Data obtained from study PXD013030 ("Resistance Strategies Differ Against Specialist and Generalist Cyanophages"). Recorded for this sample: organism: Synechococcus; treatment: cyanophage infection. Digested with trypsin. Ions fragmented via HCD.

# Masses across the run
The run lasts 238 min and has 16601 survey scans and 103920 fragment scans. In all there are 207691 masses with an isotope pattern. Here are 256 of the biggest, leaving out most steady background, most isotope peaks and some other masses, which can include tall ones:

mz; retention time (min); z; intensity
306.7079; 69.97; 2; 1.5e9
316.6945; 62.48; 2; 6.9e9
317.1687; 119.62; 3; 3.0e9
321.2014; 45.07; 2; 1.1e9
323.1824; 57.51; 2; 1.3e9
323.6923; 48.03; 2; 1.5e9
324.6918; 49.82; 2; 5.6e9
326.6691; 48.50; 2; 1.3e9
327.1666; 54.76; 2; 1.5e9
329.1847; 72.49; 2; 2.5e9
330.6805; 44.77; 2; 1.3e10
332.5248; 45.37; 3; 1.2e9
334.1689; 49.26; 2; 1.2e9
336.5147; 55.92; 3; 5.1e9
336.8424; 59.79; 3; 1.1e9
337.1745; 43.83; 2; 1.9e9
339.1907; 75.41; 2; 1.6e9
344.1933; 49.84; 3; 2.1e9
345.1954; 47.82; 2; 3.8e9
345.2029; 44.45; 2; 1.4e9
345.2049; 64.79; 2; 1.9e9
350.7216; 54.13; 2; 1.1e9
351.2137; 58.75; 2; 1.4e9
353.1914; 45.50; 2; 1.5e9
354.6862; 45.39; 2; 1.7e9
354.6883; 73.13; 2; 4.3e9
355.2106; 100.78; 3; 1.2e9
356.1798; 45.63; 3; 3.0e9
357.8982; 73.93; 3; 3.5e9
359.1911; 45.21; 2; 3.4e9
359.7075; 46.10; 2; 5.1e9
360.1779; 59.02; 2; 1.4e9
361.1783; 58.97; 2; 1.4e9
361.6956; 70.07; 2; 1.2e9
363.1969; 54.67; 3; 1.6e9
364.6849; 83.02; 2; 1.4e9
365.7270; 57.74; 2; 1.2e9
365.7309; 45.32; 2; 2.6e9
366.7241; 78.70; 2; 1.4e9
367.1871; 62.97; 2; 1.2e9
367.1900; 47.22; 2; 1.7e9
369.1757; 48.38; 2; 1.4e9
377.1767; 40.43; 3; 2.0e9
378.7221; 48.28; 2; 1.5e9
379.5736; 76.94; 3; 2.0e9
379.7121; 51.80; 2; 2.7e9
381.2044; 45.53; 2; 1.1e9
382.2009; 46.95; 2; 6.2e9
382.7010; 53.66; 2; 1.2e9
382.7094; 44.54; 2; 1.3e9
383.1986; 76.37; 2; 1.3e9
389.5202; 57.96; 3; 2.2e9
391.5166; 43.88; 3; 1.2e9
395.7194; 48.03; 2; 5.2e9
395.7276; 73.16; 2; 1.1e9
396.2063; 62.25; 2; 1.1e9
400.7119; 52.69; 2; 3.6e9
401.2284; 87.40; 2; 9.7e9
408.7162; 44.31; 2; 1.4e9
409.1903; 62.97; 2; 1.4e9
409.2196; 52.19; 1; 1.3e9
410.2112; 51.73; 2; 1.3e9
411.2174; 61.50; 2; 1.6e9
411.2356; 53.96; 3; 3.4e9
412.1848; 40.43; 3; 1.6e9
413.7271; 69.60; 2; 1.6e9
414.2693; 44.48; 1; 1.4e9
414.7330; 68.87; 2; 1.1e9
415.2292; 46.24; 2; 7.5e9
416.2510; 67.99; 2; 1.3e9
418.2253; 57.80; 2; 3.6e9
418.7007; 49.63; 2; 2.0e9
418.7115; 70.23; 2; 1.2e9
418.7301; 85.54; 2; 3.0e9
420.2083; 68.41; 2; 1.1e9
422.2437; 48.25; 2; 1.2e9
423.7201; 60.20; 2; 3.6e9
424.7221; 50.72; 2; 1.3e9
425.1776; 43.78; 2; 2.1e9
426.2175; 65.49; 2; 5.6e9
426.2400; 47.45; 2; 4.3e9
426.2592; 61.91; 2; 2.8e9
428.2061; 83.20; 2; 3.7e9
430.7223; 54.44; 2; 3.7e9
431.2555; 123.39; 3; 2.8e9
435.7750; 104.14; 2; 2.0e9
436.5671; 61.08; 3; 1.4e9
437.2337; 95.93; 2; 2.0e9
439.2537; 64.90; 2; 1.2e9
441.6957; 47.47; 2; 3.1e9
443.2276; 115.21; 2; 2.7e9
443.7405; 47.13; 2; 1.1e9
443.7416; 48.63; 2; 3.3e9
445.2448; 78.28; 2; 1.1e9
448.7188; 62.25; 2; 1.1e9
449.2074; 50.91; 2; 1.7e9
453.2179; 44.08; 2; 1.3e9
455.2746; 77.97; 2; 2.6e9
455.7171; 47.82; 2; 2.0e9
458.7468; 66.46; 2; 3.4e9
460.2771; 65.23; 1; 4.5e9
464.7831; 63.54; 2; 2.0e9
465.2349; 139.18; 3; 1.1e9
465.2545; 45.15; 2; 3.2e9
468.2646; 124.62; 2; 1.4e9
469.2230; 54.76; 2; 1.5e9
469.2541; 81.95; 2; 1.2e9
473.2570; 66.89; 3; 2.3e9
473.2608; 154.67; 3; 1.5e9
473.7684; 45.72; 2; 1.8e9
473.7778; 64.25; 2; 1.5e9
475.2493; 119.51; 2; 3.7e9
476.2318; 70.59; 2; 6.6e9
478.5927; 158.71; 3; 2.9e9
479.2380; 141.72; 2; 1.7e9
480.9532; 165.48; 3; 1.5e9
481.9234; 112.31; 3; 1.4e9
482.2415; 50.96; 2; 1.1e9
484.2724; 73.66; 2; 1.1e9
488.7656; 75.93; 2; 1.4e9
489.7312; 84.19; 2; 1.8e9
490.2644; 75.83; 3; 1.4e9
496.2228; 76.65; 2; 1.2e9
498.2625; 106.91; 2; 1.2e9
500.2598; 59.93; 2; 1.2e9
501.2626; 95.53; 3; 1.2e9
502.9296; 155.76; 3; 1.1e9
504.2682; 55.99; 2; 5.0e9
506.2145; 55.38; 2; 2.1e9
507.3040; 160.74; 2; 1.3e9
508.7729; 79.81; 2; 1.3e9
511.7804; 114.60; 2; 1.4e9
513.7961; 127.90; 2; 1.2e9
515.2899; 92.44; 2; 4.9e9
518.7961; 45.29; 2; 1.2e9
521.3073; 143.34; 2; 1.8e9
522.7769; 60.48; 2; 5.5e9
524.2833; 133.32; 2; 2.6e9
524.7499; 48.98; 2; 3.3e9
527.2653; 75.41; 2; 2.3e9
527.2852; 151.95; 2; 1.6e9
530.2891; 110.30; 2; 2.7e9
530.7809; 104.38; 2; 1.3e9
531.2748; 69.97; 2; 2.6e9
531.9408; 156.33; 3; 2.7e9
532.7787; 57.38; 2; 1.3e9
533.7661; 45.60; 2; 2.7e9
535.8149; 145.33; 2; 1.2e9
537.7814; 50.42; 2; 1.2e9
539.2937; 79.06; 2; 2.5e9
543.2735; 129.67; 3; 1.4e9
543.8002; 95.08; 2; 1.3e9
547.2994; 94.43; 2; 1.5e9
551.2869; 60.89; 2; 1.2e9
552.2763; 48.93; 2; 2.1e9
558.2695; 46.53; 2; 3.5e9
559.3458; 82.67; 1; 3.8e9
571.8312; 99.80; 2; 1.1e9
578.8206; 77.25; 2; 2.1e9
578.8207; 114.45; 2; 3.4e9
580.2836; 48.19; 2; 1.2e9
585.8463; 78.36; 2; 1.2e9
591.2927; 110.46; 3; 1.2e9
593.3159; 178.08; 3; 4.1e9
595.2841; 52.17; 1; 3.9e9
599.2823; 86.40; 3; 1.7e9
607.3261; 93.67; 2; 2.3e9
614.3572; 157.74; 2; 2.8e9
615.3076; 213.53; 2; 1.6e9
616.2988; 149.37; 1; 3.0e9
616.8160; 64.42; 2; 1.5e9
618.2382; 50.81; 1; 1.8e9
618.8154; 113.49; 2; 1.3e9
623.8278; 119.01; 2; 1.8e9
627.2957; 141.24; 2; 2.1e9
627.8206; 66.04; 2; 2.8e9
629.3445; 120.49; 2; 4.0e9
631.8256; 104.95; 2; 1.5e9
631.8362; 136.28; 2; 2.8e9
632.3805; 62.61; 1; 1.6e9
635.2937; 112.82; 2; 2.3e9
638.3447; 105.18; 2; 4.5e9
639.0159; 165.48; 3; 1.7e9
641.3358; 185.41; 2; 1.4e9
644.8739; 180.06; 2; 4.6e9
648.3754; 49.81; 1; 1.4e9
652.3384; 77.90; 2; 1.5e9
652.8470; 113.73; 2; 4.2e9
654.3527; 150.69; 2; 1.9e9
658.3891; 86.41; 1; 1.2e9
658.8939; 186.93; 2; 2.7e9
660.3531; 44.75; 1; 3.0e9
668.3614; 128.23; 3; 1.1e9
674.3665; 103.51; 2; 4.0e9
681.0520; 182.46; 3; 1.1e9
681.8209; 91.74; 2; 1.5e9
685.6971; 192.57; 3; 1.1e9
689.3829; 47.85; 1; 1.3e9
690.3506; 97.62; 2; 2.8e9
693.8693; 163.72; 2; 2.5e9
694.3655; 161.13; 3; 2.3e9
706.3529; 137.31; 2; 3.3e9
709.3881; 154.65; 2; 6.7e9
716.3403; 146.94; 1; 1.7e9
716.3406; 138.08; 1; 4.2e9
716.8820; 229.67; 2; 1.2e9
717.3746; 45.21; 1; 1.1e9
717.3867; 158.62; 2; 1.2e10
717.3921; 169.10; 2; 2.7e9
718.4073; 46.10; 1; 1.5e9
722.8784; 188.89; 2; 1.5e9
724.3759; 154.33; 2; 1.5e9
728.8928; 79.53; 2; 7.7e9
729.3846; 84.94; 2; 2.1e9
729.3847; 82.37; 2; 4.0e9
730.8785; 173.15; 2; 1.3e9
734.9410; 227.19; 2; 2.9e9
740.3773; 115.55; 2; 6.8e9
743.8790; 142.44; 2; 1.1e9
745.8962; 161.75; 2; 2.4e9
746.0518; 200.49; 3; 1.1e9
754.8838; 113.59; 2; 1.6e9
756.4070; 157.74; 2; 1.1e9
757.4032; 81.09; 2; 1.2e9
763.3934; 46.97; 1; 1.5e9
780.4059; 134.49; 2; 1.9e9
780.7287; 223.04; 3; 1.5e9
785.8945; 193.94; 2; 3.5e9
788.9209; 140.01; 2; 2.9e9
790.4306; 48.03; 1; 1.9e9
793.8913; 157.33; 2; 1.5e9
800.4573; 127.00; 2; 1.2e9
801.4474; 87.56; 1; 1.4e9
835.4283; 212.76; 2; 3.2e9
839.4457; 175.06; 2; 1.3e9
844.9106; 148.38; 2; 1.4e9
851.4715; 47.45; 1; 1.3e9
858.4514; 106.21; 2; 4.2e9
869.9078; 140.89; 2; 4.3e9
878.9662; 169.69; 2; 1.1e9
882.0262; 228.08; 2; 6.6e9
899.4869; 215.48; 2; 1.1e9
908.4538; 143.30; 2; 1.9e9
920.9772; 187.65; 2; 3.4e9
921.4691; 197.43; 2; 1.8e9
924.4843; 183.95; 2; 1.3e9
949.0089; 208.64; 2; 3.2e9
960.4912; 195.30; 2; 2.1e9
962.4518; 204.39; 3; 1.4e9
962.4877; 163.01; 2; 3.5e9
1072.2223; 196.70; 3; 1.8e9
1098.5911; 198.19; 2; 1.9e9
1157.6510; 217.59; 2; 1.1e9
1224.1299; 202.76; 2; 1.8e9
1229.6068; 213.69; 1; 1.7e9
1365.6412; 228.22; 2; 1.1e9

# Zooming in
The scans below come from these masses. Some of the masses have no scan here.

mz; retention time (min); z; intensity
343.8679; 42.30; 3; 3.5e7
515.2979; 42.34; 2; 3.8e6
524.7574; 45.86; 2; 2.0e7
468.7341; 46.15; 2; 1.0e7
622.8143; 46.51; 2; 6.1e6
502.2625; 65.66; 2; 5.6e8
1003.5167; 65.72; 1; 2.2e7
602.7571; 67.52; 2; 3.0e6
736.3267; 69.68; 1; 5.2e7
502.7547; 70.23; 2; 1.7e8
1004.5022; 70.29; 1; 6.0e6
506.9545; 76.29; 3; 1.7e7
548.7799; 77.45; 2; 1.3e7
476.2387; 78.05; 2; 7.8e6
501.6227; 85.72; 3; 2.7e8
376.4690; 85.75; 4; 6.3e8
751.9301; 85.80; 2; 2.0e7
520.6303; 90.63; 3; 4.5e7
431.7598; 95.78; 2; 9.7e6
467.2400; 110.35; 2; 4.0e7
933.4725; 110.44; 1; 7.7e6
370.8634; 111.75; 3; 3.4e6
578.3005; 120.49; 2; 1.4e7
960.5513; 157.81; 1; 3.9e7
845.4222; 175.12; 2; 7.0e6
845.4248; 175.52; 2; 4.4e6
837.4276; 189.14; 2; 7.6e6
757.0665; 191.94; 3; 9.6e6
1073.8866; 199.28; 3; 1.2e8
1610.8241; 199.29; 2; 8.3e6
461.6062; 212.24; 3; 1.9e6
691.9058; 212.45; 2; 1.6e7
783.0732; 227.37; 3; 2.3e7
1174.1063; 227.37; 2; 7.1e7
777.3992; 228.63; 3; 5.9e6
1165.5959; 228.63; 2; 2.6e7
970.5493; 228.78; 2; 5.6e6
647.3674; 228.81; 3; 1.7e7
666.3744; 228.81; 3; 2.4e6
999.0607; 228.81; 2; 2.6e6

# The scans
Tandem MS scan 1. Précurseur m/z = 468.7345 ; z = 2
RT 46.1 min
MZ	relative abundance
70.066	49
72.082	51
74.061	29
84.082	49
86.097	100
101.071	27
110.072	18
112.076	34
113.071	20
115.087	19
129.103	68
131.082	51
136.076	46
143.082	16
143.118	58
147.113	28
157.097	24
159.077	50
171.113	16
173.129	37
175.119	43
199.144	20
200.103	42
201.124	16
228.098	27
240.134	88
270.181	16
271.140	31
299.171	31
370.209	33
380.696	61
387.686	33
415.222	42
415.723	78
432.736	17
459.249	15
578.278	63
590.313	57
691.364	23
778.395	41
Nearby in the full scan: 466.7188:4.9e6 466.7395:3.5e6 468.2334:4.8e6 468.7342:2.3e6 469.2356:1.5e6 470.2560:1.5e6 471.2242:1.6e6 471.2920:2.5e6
Shortlist:
1. ASSLSDTQK 90%
Peak annotations:
* 74.061 = immonium T
* 84.082 = immonium K-NH3
* 86.097 = immonium L/I
* 101.071 = immonium Q
* 129.103 = y1-H2O
* 131.082 = a2
* 147.113 = y1
* 159.077 = b2
* 228.098 = b3-H2O
* 380.696 = y7-H2O^2+
* 578.278 = y5
* 691.364 = y6
* 778.395 = y7

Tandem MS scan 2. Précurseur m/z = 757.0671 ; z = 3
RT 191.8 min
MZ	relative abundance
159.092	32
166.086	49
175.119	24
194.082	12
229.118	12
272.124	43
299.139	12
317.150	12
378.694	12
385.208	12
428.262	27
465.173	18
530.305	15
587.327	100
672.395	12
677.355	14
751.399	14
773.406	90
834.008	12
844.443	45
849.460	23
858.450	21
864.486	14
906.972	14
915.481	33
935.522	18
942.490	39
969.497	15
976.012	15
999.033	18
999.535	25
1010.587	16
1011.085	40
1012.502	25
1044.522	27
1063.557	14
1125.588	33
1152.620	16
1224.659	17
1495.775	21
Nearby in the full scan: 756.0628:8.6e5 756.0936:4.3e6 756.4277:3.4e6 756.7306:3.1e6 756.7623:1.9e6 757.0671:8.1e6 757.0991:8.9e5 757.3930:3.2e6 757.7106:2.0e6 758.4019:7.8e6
Shortlist:
1. AAEIADIRGDIVEAAWGNQIR via the M+1 peak 99%
Peak annotations:
* 159.092 = immonium W
* 175.119 = y1
* 229.118 = int. DI
* 272.124 = b3
* 378.694 = y6-NH3^2+
* 385.208 = b4
* 530.305 = y4
* 587.327 = y5
* 677.355 = b13^2+
* 773.406 = y6
* 844.443 = y7
* 849.460 = y15^2+
* 906.972 = y16^2+
* 915.481 = y8
* 942.490 = y17^2+
* 999.033 = y18^2+
* 999.535 = y18^2+ isotope
* 1012.502 = b10
* 1044.522 = y9
* 1063.557 = y19^2+
* 1125.588 = b11
* 1224.659 = b12
* 1495.775 = b15

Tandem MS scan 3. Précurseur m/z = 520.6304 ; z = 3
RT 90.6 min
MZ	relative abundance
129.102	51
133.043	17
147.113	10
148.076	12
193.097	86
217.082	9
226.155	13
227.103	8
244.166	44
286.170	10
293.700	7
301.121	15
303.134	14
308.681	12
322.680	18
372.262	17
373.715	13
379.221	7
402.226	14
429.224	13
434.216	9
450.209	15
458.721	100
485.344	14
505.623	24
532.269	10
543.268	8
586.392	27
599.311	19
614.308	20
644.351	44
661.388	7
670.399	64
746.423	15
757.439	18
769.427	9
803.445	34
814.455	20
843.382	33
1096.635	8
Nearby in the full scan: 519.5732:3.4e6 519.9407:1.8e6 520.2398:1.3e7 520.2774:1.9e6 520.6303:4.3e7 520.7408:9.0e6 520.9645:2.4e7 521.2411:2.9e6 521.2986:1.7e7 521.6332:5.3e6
Shortlist:
1. (cam)-YGRPLLGC(cam)TIKPK 70%
Peak annotations:
* 129.102 = y1-H2O
* 133.043 = immonium C(cam)
* 147.113 = y1
* 193.097 = a1
* 226.155 = y2-H2O
* 244.166 = y2
* 293.700 = y5^2+
* 322.680 = b5^2+
* 372.262 = y3
* 373.715 = y6^2+
* 379.221 = b6^2+
* 402.226 = y7^2+
* 434.216 = b3
* 485.344 = y4
* 586.392 = y5
* 644.351 = b5
* 661.388 = y12-H2O^2+
* 670.399 = y12^2+
* 746.423 = y6
* 757.439 = b6
* 803.445 = y7
* 814.455 = b7

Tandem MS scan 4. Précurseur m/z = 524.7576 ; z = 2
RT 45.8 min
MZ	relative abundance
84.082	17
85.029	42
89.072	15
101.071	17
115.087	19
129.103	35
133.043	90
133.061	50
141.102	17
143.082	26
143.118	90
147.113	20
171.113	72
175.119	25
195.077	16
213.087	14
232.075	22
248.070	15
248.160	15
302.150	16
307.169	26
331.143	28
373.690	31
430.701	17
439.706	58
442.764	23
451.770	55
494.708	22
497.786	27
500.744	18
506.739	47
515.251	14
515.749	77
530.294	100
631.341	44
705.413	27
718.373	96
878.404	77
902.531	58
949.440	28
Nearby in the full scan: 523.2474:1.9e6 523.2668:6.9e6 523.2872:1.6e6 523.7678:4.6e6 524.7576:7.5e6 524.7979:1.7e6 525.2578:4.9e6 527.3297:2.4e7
Shortlist:
1. VAC(cam)STPTNAK 99%
Peak annotations:
* 84.082 = immonium K-NH3
* 129.103 = y1-H2O
* 133.043 = immonium C(cam)
* 143.118 = a2
* 147.113 = y1
* 171.113 = b2
* 232.075 = int. AC(cam)
* 248.070 = int. C(cam)S
* 307.169 = y6-H2O^2+
* 331.143 = b3
* 430.701 = y8-H2O^2+
* 439.706 = y8^2+
* 515.749 = precursor-H2O^2+
* 530.294 = y5
* 631.341 = y6
* 718.373 = y7
* 878.404 = y8
* 949.440 = y9

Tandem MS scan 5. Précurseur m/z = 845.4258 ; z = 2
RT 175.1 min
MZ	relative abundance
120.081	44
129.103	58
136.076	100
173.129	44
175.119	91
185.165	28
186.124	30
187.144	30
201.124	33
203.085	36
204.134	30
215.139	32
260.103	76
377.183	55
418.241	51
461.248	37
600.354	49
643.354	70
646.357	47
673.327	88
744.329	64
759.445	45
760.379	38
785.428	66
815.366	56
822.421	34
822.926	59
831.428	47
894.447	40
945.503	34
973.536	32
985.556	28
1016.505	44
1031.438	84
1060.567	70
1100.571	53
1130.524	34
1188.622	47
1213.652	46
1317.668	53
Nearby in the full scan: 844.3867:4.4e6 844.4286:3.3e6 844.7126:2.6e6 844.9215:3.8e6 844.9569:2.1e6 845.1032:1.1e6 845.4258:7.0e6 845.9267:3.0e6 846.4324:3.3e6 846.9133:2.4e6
Shortlist:
1. GW(ox)IEQSDVLATDLAR 75%
Peak annotations:
* 175.119 = y1
* 260.103 = b2
* 646.357 = y6
* 759.445 = y7
* 973.536 = y9
* 1060.567 = y10
* 1188.622 = y11
* 1317.668 = y12

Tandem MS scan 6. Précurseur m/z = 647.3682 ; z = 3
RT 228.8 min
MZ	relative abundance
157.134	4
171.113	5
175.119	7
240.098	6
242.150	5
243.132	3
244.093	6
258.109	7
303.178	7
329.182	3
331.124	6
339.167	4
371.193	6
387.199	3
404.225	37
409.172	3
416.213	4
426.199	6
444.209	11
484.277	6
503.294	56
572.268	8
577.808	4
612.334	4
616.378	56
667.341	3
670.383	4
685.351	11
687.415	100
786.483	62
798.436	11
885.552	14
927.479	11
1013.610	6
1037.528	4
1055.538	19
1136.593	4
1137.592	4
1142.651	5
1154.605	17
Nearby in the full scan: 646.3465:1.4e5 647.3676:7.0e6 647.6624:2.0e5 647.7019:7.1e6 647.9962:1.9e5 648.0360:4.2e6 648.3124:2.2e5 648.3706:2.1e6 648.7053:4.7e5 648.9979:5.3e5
Shortlist:
1. GADSLQLLEQVVALVTQR 99%
Peak annotations:
* 171.113 = int. VA
* 175.119 = y1
* 240.098 = int. EQ-H2O
* 242.150 = int. LQ
* 243.132 = int. LE
* 244.093 = b3
* 258.109 = int. EQ
* 303.178 = y2
* 329.182 = int. SLQ
* 331.124 = b4
* 371.193 = int. LEQ
* 387.199 = y3-NH3
* 404.225 = y3
* 416.213 = a5
* 426.199 = b5-H2O
* 444.209 = b5
* 484.277 = int. QLLE
* 503.294 = y4
* 572.268 = b6
* 616.378 = y5
* 667.341 = b7-H2O
* 670.383 = y6-NH3
* 685.351 = b7
* 687.415 = y6
* 786.483 = y7
* 798.436 = b8
* 885.552 = y8
* 927.479 = b9
* 1013.610 = y9
* 1037.528 = b10-H2O
* 1055.538 = b10
* 1136.593 = b11-H2O
* 1137.592 = b11-H2O isotope
* 1142.651 = y10
* 1154.605 = b11

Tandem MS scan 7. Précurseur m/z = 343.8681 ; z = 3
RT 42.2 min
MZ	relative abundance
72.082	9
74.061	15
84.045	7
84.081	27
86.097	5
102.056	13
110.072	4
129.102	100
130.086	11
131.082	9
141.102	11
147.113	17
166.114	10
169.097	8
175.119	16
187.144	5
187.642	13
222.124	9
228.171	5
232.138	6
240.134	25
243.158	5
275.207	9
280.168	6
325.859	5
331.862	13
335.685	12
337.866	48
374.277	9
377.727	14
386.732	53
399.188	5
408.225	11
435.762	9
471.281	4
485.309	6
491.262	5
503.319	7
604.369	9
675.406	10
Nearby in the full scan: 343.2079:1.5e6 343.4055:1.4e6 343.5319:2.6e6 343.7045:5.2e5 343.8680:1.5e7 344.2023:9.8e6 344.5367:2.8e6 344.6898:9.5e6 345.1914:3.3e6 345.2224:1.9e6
Shortlist:
1. EKPATEVKK 90%
Peak annotations:
* 72.082 = immonium V
* 74.061 = y1^2+
* 84.045 = immonium E-H2O
* 84.081 = immonium K-NH3
* 102.056 = a1
* 129.102 = y1-H2O
* 130.086 = y1-NH3
* 147.113 = y1
* 169.097 = b3-H2O^2+
* 187.642 = y3^2+
* 228.171 = int. VK
* 240.134 = b2-H2O
* 243.158 = y4-H2O^2+
* 275.207 = y2
* 337.866 = precursor-H2O^3+
* 374.277 = y3
* 377.727 = y7-H2O^2+
* 386.732 = y7^2+
* 399.188 = int. PATE
* 408.225 = b4-H2O
* 485.309 = y4-H2O
* 503.319 = y4
* 604.369 = y5
* 675.406 = y6

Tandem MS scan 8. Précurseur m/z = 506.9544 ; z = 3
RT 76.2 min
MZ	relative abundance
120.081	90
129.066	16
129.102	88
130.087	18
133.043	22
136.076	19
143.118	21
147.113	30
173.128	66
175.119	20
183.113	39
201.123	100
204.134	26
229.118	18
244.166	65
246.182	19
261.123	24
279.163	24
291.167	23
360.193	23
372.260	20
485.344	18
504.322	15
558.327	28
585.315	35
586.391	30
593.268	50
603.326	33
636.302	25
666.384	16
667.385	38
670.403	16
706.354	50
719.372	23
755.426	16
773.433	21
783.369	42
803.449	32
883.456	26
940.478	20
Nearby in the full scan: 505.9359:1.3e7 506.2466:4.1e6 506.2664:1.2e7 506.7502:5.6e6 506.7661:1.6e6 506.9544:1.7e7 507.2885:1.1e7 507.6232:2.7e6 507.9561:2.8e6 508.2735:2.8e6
Shortlist:
1. YGRP(ox)LLGC(cam)TIKPK 65%
Peak annotations:
* 129.102 = y1-H2O
* 130.087 = y1-NH3
* 133.043 = immonium C(cam)
* 136.076 = immonium Y
* 147.113 = y1
* 244.166 = y2
* 372.260 = y3
* 485.344 = y4
* 585.315 = b5-H2O
* 586.391 = y5
* 603.326 = b5
* 755.426 = b7-H2O
* 773.433 = b7
* 803.449 = y7

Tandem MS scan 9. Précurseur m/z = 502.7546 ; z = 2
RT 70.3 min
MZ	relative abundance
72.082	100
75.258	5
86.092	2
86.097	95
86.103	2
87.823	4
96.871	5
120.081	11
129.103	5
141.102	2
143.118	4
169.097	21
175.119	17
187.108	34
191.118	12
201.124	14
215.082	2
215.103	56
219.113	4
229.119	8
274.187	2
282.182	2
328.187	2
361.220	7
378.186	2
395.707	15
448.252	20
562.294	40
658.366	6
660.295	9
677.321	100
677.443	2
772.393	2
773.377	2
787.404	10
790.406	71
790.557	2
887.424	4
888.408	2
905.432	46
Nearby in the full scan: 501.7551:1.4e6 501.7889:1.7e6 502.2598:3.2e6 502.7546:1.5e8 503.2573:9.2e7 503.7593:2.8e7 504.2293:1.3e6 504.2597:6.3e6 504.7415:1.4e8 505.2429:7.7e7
Shortlist:
1. VDLN(deam)NSSVR 98%
Peak annotations:
* 72.082 = immonium V
* 86.097 = immonium L/I
* 175.119 = y1
* 187.108 = a2
* 201.124 = int. DL-CO
* 215.103 = b2
* 229.119 = int. DL
* 274.187 = y2
* 328.187 = b3
* 361.220 = y3
* 395.707 = y7^2+
* 448.252 = y4
* 562.294 = y5
* 660.295 = y6-NH3
* 677.321 = y6
* 772.393 = y7-H2O
* 773.377 = y7-NH3
* 790.406 = y7
* 887.424 = y8-H2O
* 888.408 = y8-NH3
* 905.432 = y8

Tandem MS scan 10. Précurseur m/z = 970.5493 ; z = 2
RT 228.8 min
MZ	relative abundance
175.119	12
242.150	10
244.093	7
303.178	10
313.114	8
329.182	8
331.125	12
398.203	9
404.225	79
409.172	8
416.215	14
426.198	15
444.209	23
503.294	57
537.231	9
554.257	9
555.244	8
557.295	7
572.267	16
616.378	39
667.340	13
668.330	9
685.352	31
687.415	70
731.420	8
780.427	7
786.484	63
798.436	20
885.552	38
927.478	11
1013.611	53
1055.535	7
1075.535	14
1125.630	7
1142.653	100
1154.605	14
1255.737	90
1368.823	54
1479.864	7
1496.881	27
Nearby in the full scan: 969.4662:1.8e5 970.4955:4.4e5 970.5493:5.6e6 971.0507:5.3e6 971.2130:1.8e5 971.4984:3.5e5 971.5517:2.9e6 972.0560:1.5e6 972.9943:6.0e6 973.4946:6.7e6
Same neutral mass as scan 6, at another charge and at about the same time. The peaks in common include that scan's y3, y4, y5, y6, y7, y8, y9 and y10.
Shortlist:
1. GADSLQLLEQVVALVTQR 99%
Peak annotations:
* 175.119 = y1
* 242.150 = int. LQ
* 244.093 = b3
* 303.178 = y2
* 313.114 = b4-H2O
* 329.182 = int. SLQ
* 331.125 = b4
* 404.225 = y3
* 416.215 = a5
* 426.198 = b5-H2O
* 444.209 = b5
* 503.294 = y4
* 554.257 = b6-H2O
* 555.244 = b6-NH3
* 572.267 = b6
* 616.378 = y5
* 667.340 = b7-H2O
* 668.330 = b7-NH3
* 685.352 = b7
* 687.415 = y6
* 780.427 = b8-H2O
* 786.484 = y7
* 798.436 = b8
* 885.552 = y8
* 927.478 = b9
* 1013.611 = y9
* 1055.535 = b10
* 1125.630 = y10-NH3
* 1142.653 = y10
* 1154.605 = b11
* 1255.737 = y11
* 1368.823 = y12
* 1479.864 = y13-NH3
* 1496.881 = y13

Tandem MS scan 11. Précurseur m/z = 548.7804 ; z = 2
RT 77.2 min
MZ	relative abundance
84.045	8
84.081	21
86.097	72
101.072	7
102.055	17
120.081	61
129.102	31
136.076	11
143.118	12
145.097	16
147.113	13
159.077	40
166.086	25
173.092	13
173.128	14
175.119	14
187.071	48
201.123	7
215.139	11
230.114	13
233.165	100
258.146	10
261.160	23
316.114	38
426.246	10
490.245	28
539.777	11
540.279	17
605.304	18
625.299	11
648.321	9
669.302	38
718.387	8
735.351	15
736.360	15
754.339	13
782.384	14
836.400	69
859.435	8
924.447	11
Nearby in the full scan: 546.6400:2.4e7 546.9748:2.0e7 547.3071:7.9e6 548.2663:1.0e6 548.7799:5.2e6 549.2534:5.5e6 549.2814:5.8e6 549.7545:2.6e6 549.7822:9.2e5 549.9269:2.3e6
Shortlist:
1. FITSGSVEEK 90%
Peak annotations:
* 84.045 = immonium E-H2O
* 84.081 = immonium K-NH3
* 86.097 = immonium L/I
* 102.055 = immonium E
* 120.081 = immonium F
* 129.102 = y1-H2O
* 147.113 = y1
* 215.139 = int. IT
* 233.165 = a2
* 258.146 = y2-H2O
* 261.160 = b2
* 539.777 = precursor-H2O^2+
* 648.321 = y6
* 735.351 = y7
* 836.400 = y8

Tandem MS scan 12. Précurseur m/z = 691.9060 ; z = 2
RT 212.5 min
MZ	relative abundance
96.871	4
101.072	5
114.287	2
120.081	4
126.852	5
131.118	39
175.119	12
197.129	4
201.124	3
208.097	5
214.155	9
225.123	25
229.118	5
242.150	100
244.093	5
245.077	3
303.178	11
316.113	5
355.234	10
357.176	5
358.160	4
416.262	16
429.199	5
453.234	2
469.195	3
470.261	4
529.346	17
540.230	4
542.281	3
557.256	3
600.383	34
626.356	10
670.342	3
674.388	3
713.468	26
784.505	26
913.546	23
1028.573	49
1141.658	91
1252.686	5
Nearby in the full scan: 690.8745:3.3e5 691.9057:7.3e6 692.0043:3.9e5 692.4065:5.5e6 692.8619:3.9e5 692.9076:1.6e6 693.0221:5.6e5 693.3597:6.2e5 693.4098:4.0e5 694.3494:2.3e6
Shortlist:
1. LQLDEALALLQR 99%
Peak annotations:
* 101.072 = immonium Q
* 175.119 = y1
* 201.124 = int. LD-CO
* 214.155 = a2
* 225.123 = b2-NH3
* 229.118 = int. LD
* 242.150 = b2
* 245.077 = int. DE
* 303.178 = y2
* 316.113 = int. DEA
* 355.234 = b3
* 357.176 = int. QLD
* 358.160 = int. LDE
* 416.262 = y3
* 429.199 = int. LDEA
* 453.234 = b4-NH3
* 470.261 = b4
* 529.346 = y4
* 600.383 = y5
* 626.356 = y11-H2O^2+
* 670.342 = b6
* 713.468 = y6
* 784.505 = y7
* 913.546 = y8
* 1028.573 = y9
* 1141.658 = y10
* 1252.686 = y11-NH3

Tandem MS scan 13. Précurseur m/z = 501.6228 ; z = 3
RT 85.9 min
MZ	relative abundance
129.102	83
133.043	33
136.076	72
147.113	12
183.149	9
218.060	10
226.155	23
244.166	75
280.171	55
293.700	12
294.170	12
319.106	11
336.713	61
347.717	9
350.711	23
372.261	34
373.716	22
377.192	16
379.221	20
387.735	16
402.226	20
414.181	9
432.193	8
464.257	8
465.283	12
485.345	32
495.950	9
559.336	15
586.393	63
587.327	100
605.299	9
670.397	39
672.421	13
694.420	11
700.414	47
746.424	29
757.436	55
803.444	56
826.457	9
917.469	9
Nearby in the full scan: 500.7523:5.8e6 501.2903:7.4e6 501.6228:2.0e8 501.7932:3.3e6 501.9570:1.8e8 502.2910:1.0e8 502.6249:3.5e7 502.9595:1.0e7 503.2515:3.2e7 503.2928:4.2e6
Shortlist:
1. YGRPLLGC(cam)TIKPK 99%
Peak annotations:
* 129.102 = y1-H2O
* 133.043 = immonium C(cam)
* 136.076 = immonium Y
* 147.113 = y1
* 218.060 = int. GC(cam)
* 226.155 = y2-H2O
* 244.166 = y2
* 293.700 = y5^2+
* 294.170 = b5^2+
* 319.106 = int. GC(cam)T
* 350.711 = b6^2+
* 372.261 = y3
* 373.716 = y6^2+
* 377.192 = b3
* 379.221 = b7^2+
* 402.226 = y7^2+
* 432.193 = int. LGC(cam)T
* 485.345 = y4
* 495.950 = precursor-NH3^3+
* 559.336 = a5
* 586.393 = y5
* 587.327 = b5
* 670.397 = y12^2+
* 672.421 = a6
* 700.414 = b6
* 746.424 = y6
* 757.436 = b7
* 803.444 = y7
* 917.469 = b8

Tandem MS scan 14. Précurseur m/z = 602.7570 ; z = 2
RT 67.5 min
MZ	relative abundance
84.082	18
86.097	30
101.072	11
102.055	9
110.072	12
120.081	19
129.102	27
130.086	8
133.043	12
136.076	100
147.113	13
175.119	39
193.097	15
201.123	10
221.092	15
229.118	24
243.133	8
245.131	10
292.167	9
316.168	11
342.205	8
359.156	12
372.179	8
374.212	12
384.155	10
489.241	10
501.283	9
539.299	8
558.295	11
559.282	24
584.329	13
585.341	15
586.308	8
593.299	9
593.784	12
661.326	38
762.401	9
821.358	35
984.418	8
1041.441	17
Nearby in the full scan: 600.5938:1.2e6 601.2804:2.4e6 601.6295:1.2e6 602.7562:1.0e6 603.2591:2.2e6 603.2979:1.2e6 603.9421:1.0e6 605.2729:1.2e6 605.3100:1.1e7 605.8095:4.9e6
Shortlist:
1. YGYC(cam)TADQAR 99%
Peak annotations:
* 101.072 = immonium Q
* 133.043 = immonium C(cam)
* 136.076 = immonium Y
* 175.119 = y1
* 193.097 = a2
* 221.092 = b2
* 374.212 = y3
* 384.155 = b3
* 489.241 = y4
* 661.326 = y6
* 821.358 = y7
* 984.418 = y8
* 1041.441 = y9

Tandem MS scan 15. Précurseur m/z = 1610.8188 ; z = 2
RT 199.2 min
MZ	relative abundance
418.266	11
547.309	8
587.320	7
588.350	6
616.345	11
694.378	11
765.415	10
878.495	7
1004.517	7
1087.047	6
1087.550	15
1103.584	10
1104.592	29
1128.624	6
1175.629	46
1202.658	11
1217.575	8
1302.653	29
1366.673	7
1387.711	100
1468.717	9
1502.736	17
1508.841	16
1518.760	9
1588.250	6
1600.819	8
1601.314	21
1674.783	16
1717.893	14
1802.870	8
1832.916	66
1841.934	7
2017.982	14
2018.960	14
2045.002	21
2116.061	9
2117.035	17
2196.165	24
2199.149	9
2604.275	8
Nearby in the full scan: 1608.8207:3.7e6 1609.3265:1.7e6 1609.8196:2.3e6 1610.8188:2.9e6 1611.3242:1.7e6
Shortlist:
1. LAVGFGAPQYVVSQKGDDPDAPELAFEASLK via the M+1 peak 99%
Peak annotations:
* 418.266 = y4
* 547.309 = y5
* 587.320 = int. PQYVV
* 588.350 = a7
* 616.345 = b7
* 694.378 = y6
* 765.415 = y7
* 878.495 = y8
* 1004.517 = b10
* 1103.584 = b11
* 1104.592 = y10
* 1175.629 = y11
* 1202.658 = b12
* 1302.653 = y24^2+
* 1366.673 = y26^2+
* 1387.711 = y13
* 1468.717 = y28^2+
* 1502.736 = y14
* 1601.314 = precursor-H2O^2+
* 1674.783 = y16
* 1717.893 = b17
* 1802.870 = y17
* 1832.916 = b18
* 2017.982 = y19
* 2045.002 = b20
* 2117.035 = y20
* 2604.275 = y24

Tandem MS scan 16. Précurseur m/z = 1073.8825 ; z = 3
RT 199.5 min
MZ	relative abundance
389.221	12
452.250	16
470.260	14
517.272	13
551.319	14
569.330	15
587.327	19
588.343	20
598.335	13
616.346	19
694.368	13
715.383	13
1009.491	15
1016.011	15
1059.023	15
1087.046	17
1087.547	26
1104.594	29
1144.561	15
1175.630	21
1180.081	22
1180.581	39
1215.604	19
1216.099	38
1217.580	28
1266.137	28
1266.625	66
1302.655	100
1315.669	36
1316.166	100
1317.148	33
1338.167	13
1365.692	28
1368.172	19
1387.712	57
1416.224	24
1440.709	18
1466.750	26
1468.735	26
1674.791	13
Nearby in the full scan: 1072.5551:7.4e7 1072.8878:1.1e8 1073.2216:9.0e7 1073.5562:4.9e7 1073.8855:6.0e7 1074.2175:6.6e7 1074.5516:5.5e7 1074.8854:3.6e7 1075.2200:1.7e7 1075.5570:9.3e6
Shortlist:
1. LAVGFGAPQYVVSQKGDDPDAPELAFEASLK 90%
Peak annotations:
* 598.335 = b7-H2O
* 616.346 = b7
* 1009.491 = y19^2+
* 1059.023 = y20^2+
* 1104.594 = y10
* 1175.630 = y11
* 1302.655 = y24^2+
* 1338.167 = y25^2+
* 1387.712 = y13
* 1468.735 = y28^2+
* 1674.791 = y16

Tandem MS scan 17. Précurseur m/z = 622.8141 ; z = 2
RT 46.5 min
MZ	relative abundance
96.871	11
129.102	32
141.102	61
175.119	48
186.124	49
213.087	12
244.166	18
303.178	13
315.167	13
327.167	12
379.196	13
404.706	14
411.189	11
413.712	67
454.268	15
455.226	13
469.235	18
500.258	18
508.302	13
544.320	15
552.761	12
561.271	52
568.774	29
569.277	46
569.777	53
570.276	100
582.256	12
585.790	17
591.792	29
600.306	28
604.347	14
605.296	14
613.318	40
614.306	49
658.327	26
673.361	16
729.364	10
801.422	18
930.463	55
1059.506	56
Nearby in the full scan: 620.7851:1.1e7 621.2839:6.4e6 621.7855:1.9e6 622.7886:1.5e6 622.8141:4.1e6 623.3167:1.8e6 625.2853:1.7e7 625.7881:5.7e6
Shortlist:
1. K(cam)EEQEQLQR 70%
2. (cam)-KEEQEQLQR 15%
Peak annotations (first sequence):
* 175.119 = y1
* 303.178 = y2
* 315.167 = b2
* 544.320 = y4
* 614.306 = precursor-NH3^2+
* 673.361 = y5
* 801.422 = y6
* 930.463 = y7
* 1059.506 = y8

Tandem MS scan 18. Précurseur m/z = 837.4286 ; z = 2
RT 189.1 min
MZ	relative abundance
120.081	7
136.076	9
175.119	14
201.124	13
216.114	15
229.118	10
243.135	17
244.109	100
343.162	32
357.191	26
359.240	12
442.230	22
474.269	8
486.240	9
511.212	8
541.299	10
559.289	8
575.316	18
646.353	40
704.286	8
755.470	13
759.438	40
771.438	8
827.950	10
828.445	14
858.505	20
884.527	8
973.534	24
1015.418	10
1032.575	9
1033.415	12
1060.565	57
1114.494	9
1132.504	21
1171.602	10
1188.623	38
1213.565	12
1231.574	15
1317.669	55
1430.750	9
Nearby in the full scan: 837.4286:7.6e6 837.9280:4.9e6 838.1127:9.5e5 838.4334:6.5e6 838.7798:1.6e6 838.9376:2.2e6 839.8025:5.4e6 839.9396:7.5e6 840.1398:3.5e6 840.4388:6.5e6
Shortlist:
1. GWIEQSDVLATDLAR 99%
Peak annotations:
* 175.119 = y1
* 201.124 = int. DL-CO
* 216.114 = a2
* 229.118 = int. DL
* 243.135 = int. IE
* 244.109 = b2
* 357.191 = b3
* 359.240 = y3
* 474.269 = y4
* 486.240 = b4
* 575.316 = y5
* 646.353 = y6
* 759.438 = y7
* 858.505 = y8
* 973.534 = y9
* 1060.565 = y10
* 1171.602 = y11-NH3
* 1188.623 = y11
* 1317.669 = y12
* 1430.750 = y13

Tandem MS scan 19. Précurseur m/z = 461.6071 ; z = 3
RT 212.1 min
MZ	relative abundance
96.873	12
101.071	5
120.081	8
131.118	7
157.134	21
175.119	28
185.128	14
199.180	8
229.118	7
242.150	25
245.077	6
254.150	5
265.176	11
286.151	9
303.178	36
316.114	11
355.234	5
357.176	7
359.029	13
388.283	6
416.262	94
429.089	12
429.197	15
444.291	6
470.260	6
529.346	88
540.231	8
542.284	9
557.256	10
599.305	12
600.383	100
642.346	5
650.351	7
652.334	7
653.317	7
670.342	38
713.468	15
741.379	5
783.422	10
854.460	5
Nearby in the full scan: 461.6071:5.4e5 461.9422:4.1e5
Same neutral mass as scan 12, in a different charge state and at about the same time. The peaks in common include that scan's b4, b6, y1, y2, y3, y4, y5 and y6.
Shortlist:
1. LQLDEALALLQR 99%
Peak annotations:
* 101.071 = immonium Q
* 157.134 = int. AL-CO
* 175.119 = y1
* 185.128 = int. AL
* 229.118 = int. LD
* 242.150 = b2
* 245.077 = int. DE
* 265.176 = y4^2+
* 286.151 = y2-NH3
* 303.178 = y2
* 316.114 = int. DEA
* 355.234 = b3
* 357.176 = int. QLD
* 416.262 = y3
* 429.197 = int. LDEA
* 470.260 = b4
* 529.346 = y4
* 599.305 = b5
* 600.383 = y5
* 642.346 = a6
* 652.334 = b6-H2O
* 653.317 = b6-NH3
* 670.342 = b6
* 713.468 = y6
* 783.422 = b7
* 854.460 = b8

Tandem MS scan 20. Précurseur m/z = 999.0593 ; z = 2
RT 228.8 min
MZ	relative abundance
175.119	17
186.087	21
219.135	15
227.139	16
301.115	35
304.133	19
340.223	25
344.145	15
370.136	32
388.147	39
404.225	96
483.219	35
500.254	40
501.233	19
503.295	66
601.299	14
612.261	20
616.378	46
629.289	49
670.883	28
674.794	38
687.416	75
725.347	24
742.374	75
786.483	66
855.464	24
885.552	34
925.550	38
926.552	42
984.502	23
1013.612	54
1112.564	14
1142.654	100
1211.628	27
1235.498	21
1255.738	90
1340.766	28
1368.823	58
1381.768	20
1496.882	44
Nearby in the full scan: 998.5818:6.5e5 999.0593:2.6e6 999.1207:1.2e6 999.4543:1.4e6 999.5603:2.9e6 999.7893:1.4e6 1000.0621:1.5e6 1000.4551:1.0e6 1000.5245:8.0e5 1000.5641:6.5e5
Shortlist:
1. (cam)-GADSLQLLEQVVALVTQR 30%
2. GAD(cam)SLQLLEQVVALVTQR 10%
Peak annotations (first sequence):
* 175.119 = y1
* 186.087 = b2
* 301.115 = b3
* 370.136 = b4-H2O
* 388.147 = b4
* 404.225 = y3
* 483.219 = b5-H2O
* 501.233 = b5
* 503.295 = y4
* 601.299 = a6
* 612.261 = b6-NH3
* 616.378 = y5
* 629.289 = b6
* 687.416 = y6
* 725.347 = b7-NH3
* 742.374 = b7
* 786.483 = y7
* 855.464 = b8
* 885.552 = y8
* 984.502 = b9
* 1013.612 = y9
* 1112.564 = b10
* 1142.654 = y10
* 1211.628 = b11
* 1255.738 = y11
* 1368.823 = y12
* 1496.882 = y13

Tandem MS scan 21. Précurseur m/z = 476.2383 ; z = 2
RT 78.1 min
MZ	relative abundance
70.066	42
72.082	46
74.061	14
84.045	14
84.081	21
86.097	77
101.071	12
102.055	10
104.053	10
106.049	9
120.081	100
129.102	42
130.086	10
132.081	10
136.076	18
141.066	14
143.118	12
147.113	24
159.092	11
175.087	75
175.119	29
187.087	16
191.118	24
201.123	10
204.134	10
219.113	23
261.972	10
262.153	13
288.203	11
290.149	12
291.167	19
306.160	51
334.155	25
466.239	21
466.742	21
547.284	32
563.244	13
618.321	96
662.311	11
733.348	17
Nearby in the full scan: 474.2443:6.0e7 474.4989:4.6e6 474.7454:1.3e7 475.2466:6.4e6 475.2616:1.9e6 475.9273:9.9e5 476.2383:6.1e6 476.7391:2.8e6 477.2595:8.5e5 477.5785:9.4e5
Shortlist:
1. FWAAGNASK 65%
Peak annotations:
* 84.081 = immonium K-NH3
* 120.081 = immonium F
* 129.102 = y1-H2O
* 130.086 = y1-NH3
* 147.113 = y1
* 159.092 = immonium W
* 306.160 = a2
* 334.155 = b2
* 547.284 = y6
* 618.321 = y7

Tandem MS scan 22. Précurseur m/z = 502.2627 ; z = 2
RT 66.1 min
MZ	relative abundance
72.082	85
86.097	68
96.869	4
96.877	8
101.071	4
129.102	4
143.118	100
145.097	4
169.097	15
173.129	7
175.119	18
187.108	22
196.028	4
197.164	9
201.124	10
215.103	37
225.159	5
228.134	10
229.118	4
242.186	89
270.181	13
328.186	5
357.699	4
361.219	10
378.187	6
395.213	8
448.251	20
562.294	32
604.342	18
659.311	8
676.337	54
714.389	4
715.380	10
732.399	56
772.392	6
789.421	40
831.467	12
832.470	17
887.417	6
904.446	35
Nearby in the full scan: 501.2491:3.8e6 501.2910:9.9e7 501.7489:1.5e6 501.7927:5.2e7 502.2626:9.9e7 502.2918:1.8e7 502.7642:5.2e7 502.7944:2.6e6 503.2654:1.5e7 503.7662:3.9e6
Against scan 9, the neutral mass is about 0.98 Da lighter. Recurring here: that scan's b2, b3, y1, y3, y4 and y5. Moved by the same mass, divided by the ion's charge: scan 9's y6 to 676.337, y7 to 789.421, y7^2+ to 395.213, y8 to 904.446.
Shortlist:
1. VDLNNSSVR 99%
Peak annotations:
* 72.082 = immonium V
* 86.097 = immonium L/I
* 175.119 = y1
* 187.108 = a2
* 201.124 = int. DL-CO
* 215.103 = b2
* 228.134 = int. LN
* 229.118 = int. DL
* 328.186 = b3
* 361.219 = y3
* 395.213 = y7^2+
* 448.251 = y4
* 562.294 = y5
* 659.311 = y6-NH3
* 676.337 = y6
* 772.392 = y7-NH3
* 789.421 = y7
* 887.417 = y8-NH3
* 904.446 = y8

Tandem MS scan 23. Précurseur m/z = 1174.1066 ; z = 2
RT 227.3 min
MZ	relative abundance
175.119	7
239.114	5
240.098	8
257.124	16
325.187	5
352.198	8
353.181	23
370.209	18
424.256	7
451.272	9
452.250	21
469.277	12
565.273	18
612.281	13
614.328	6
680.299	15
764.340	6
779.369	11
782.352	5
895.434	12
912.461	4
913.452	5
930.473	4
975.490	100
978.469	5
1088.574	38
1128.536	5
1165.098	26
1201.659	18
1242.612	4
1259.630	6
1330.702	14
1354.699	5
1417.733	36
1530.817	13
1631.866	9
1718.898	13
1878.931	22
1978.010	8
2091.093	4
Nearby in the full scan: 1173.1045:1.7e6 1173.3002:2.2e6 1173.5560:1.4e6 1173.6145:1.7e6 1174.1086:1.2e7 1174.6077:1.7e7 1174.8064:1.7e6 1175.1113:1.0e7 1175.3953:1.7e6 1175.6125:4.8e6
Shortlist:
1. QQLVC(cam)STLSEILPVVDNFER 99%
Peak annotations:
* 175.119 = y1
* 239.114 = b2-H2O
* 240.098 = b2-NH3
* 257.124 = b2
* 352.198 = b3-H2O
* 353.181 = b3-NH3
* 370.209 = b3
* 451.272 = b4-H2O
* 452.250 = b4-NH3
* 469.277 = b4
* 565.273 = y4
* 612.281 = b5-NH3
* 680.299 = y5
* 779.369 = y6
* 912.461 = b8-H2O
* 913.452 = b8-NH3
* 930.473 = b8
* 975.490 = y8
* 1088.574 = y9
* 1128.536 = b10-H2O
* 1165.098 = precursor-H2O^2+
* 1201.659 = y10
* 1242.612 = b11-NH3
* 1259.630 = b11
* 1330.702 = y11
* 1354.699 = b12-H2O
* 1417.733 = y12
* 1530.817 = y13
* 1631.866 = y14
* 1718.898 = y15
* 1878.931 = y16
* 1978.010 = y17
* 2091.093 = y18

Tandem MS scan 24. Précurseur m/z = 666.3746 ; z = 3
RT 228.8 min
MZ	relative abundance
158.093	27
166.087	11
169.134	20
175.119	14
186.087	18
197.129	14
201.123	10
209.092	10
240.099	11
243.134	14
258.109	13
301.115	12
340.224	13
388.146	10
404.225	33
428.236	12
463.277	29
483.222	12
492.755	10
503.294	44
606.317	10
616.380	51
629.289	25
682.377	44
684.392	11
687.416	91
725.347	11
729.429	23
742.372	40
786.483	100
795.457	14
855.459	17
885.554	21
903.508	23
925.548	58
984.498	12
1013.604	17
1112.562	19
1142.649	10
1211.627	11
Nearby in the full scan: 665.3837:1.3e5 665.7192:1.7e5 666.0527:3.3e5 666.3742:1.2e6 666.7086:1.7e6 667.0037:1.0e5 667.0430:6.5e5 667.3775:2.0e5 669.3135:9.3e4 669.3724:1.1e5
Shortlist:
1. (cam)-GADSLQLLEQVVALVTQR 40%
2. GAD(cam)SLQLLEQVVALVTQR 5%
Peak annotations (first sequence):
* 158.093 = a2
* 175.119 = y1
* 186.087 = b2
* 201.123 = int. SL
* 240.099 = int. EQ-H2O
* 243.134 = int. LE
* 258.109 = int. EQ
* 301.115 = b3
* 388.146 = b4
* 404.225 = y3
* 483.222 = b5-H2O
* 503.294 = y4
* 616.380 = y5
* 629.289 = b6
* 687.416 = y6
* 725.347 = b7-NH3
* 742.372 = b7
* 786.483 = y7
* 855.459 = b8
* 885.554 = y8
* 984.498 = b9
* 1013.604 = y9
* 1112.562 = b10
* 1142.649 = y10
* 1211.627 = b11

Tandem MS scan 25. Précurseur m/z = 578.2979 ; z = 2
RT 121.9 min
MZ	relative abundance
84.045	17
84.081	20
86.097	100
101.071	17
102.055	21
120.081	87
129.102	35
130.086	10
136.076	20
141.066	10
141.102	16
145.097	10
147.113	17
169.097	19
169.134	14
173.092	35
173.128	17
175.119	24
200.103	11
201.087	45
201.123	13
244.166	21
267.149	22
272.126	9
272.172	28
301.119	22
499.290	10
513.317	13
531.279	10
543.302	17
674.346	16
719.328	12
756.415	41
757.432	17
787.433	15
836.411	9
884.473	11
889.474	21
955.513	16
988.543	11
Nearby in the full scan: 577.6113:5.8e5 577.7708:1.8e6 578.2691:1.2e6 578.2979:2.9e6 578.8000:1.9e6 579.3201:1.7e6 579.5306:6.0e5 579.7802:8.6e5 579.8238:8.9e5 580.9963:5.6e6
Shortlist:
1. AEAQGWQLPR 99%
Peak annotations:
* 84.045 = immonium E-H2O
* 86.097 = immonium L/I
* 101.071 = immonium Q
* 102.055 = immonium E
* 173.092 = a2
* 175.119 = y1
* 201.087 = b2
* 272.126 = b3
* 272.172 = y2
* 513.317 = y4
* 756.415 = y6
* 884.473 = y7
* 955.513 = y8

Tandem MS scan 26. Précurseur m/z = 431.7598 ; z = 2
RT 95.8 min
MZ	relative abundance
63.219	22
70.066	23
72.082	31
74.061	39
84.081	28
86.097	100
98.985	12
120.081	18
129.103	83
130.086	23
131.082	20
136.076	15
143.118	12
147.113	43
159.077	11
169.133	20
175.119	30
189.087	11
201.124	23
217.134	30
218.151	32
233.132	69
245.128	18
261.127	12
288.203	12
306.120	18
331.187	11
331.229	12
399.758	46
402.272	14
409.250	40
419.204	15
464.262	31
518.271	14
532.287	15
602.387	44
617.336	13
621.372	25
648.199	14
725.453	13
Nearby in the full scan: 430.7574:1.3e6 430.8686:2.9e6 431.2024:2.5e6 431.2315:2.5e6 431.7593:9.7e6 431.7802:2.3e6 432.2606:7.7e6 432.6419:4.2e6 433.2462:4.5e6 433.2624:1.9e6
Shortlist:
1. M(ox)ITVALAK 99%
Peak annotations:
* 72.082 = immonium V
* 74.061 = immonium T
* 84.081 = immonium K-NH3
* 86.097 = immonium L/I
* 129.103 = y1-H2O
* 130.086 = y1-NH3
* 147.113 = y1
* 201.124 = y2-NH3
* 218.151 = y2
* 233.132 = a2
* 261.127 = b2
* 399.758 = precursor-CH4SO^2+
* 402.272 = y4
* 602.387 = y6

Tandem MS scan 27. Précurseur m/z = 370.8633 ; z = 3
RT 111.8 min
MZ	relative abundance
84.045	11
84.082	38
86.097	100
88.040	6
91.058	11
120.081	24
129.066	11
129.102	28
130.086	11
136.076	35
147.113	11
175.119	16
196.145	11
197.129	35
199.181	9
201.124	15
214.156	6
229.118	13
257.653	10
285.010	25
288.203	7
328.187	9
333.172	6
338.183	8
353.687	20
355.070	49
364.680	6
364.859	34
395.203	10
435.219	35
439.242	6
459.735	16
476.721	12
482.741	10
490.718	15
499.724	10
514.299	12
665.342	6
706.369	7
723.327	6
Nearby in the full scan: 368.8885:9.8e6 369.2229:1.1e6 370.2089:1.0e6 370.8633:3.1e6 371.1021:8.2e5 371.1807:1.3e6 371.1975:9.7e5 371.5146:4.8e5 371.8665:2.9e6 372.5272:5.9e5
Shortlist: no reliable match

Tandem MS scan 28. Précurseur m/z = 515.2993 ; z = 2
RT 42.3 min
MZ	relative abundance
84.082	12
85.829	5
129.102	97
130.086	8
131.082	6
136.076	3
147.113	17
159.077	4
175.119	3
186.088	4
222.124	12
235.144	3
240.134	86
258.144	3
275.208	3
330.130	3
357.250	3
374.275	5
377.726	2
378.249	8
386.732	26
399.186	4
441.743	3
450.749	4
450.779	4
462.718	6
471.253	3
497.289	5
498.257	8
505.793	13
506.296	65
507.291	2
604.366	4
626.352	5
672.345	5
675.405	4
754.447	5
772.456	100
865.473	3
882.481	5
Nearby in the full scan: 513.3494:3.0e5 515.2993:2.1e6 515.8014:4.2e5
Same neutral mass as scan 7, at another charge and at about the same time. Shared peaks include scan 7's y1, y2, y3, y5, y6 and y7^2+.
Shortlist:
1. EKPATEVKK 99%
Peak annotations:
* 84.082 = immonium K-NH3
* 129.102 = y1-H2O
* 130.086 = y1-NH3
* 147.113 = y1
* 240.134 = b2-H2O
* 258.144 = b2
* 275.208 = y2
* 357.250 = y3-NH3
* 374.275 = y3
* 377.726 = y7-H2O^2+
* 386.732 = y7^2+
* 399.186 = int. PATE
* 450.779 = y8^2+
* 498.257 = int. PATEV
* 506.296 = precursor-H2O^2+
* 604.366 = y5
* 626.352 = int. PATEVK
* 675.405 = y6
* 754.447 = y7-H2O
* 772.456 = y7
* 865.473 = b8-H2O

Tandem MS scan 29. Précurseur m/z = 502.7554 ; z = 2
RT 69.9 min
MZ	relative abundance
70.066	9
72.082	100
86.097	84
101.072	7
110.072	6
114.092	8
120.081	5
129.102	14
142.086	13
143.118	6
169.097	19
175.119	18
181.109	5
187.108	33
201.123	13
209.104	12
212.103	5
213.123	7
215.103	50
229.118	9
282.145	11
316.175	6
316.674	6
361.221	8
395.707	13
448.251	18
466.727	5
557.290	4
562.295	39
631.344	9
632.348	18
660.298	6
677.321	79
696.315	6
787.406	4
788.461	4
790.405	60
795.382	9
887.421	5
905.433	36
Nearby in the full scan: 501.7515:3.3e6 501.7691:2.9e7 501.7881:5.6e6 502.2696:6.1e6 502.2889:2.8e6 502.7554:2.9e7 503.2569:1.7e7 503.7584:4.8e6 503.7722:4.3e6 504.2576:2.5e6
Same precursor as scan 9 and at about the same time. The peaks in common include scan 9's y1, y3, y4, y5, y6, y7, y7^2+ and y8.
Shortlist:
1. VDLN(deam)NSSVR 98%
Peak annotations:
* 72.082 = immonium V
* 86.097 = immonium L/I
* 175.119 = y1
* 187.108 = a2
* 201.123 = int. DL-CO
* 215.103 = b2
* 229.118 = int. DL
* 361.221 = y3
* 395.707 = y7^2+
* 448.251 = y4
* 562.295 = y5
* 660.298 = y6-NH3
* 677.321 = y6
* 790.405 = y7
* 887.421 = y8-H2O
* 905.433 = y8

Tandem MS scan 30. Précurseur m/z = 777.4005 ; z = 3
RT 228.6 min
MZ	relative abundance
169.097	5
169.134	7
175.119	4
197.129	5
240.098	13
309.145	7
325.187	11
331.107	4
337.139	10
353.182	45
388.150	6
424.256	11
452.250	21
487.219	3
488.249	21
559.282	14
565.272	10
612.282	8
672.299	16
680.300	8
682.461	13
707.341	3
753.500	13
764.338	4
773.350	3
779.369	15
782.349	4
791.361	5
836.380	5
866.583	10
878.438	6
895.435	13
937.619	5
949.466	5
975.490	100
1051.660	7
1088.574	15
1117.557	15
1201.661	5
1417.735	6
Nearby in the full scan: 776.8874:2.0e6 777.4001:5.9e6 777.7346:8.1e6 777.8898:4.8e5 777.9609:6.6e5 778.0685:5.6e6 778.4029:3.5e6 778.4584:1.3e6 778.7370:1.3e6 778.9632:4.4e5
Against scan 23, this peptide measures about 17.02 Da lighter. Shared peaks include scan 23's y1, y4, y5, y6, y8, y9, y10 and y12. Shifted by that mass: scan 23's b2 to 240.098, b3 to 353.182, b4 to 452.250.
Shortlist:
1. (pyro)-QQLVC(cam)STLSEILPVVDNFER 90%
Peak annotations:
* 169.134 = int. PV-CO
* 175.119 = y1
* 197.129 = int. PV
* 240.098 = b2
* 325.187 = a3
* 353.182 = b3
* 424.256 = a4
* 452.250 = b4
* 488.249 = y8^2+
* 565.272 = y4
* 612.282 = b5
* 680.300 = y5
* 779.369 = y6
* 782.349 = b7-H2O
* 878.438 = y7
* 895.435 = b8-H2O
* 975.490 = y8
* 1088.574 = y9
* 1201.661 = y10
* 1417.735 = y12

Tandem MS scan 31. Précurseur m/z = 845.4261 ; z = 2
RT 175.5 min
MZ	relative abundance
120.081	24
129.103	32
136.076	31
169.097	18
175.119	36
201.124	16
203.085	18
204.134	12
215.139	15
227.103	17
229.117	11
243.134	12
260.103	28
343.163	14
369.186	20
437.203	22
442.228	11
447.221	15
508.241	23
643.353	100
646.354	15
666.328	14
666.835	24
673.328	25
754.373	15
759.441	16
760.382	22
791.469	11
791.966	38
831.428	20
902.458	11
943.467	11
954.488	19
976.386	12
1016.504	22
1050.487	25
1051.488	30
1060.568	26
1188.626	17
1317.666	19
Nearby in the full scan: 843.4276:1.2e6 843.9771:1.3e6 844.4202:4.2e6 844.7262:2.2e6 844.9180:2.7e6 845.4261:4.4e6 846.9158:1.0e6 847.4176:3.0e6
Relative to scan 18, this peptide measures about 16.00 Da heavier. Shared peaks include scan 18's y1, y6, y7, y10, y11 and y12. Shifted by that mass: scan 18's b2 to 260.103.
Shortlist:
1. GW(ox)IEQSDVLATDLAR 75%
Peak annotations:
* 175.119 = y1
* 260.103 = b2
* 646.354 = y6
* 759.441 = y7
* 1060.568 = y10
* 1188.626 = y11
* 1317.666 = y12

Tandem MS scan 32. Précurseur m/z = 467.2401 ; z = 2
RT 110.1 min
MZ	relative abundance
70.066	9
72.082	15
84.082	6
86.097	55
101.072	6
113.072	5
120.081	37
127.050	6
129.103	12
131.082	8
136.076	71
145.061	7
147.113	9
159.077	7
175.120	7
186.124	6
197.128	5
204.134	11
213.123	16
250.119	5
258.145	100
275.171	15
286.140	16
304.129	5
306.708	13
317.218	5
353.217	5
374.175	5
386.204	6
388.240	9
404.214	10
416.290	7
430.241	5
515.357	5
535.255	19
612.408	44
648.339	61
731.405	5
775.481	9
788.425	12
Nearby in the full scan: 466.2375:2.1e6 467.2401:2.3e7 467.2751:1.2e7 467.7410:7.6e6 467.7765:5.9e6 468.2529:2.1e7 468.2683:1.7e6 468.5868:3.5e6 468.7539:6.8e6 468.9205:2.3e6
Shortlist:
1. DGLLDC(cam)LK 90%
Peak annotations:
* 84.082 = immonium K-NH3
* 86.097 = immonium L/I
* 129.103 = y1-H2O
* 145.061 = a2
* 147.113 = y1
* 258.145 = a3
* 286.140 = b3
* 535.255 = y4
* 648.339 = y5

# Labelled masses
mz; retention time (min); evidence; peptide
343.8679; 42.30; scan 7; EKPATEVKK
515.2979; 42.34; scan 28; EKPATEVKK
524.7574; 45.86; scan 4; VAC(cam)STPTNAK
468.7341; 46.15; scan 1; ASSLSDTQK
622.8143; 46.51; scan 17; K(cam)EEQEQLQR (site uncertain)
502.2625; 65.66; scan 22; VDLNNSSVR
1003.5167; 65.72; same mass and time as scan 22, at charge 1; VDLNNSSVR
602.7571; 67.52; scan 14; YGYC(cam)TADQAR
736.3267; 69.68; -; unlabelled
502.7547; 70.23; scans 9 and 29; VDLN(deam)NSSVR
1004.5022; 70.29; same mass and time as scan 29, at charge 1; VDLN(deam)NSSVR
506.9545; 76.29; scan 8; YGRP(ox)LLGC(cam)TIKPK (uncertain)
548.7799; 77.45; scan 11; FITSGSVEEK
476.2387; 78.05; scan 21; FWAAGNASK (uncertain)
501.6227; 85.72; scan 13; YGRPLLGC(cam)TIKPK
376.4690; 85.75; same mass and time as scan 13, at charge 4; YGRPLLGC(cam)TIKPK
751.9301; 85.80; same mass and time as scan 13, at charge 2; YGRPLLGC(cam)TIKPK
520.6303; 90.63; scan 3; (cam)-YGRPLLGC(cam)TIKPK (uncertain)
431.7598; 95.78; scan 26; M(ox)ITVALAK
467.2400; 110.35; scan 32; DGLLDC(cam)LK
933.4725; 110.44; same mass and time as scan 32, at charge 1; DGLLDC(cam)LK
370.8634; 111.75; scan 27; unlabelled
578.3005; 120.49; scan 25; AEAQGWQLPR
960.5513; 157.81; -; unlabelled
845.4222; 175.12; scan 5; GW(ox)IEQSDVLATDLAR (uncertain)
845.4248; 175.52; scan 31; GW(ox)IEQSDVLATDLAR (uncertain)
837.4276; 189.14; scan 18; GWIEQSDVLATDLAR
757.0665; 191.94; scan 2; AAEIADIRGDIVEAAWGNQIR via the M+1 peak
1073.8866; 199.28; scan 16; LAVGFGAPQYVVSQKGDDPDAPELAFEASLK
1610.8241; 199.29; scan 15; LAVGFGAPQYVVSQKGDDPDAPELAFEASLK via the M+1 peak
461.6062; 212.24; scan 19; LQLDEALALLQR
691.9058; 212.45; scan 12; LQLDEALALLQR
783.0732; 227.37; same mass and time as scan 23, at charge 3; QQLVC(cam)STLSEILPVVDNFER
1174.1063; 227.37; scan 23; QQLVC(cam)STLSEILPVVDNFER
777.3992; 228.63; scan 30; (pyro)-QQLVC(cam)STLSEILPVVDNFER
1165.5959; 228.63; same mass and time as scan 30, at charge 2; (pyro)-QQLVC(cam)STLSEILPVVDNFER
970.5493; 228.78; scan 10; GADSLQLLEQVVALVTQR
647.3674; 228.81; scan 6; GADSLQLLEQVVALVTQR
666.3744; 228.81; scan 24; (cam)-GADSLQLLEQVVALVTQR (only a guess)
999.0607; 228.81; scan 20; (cam)-GADSLQLLEQVVALVTQR (only a guess)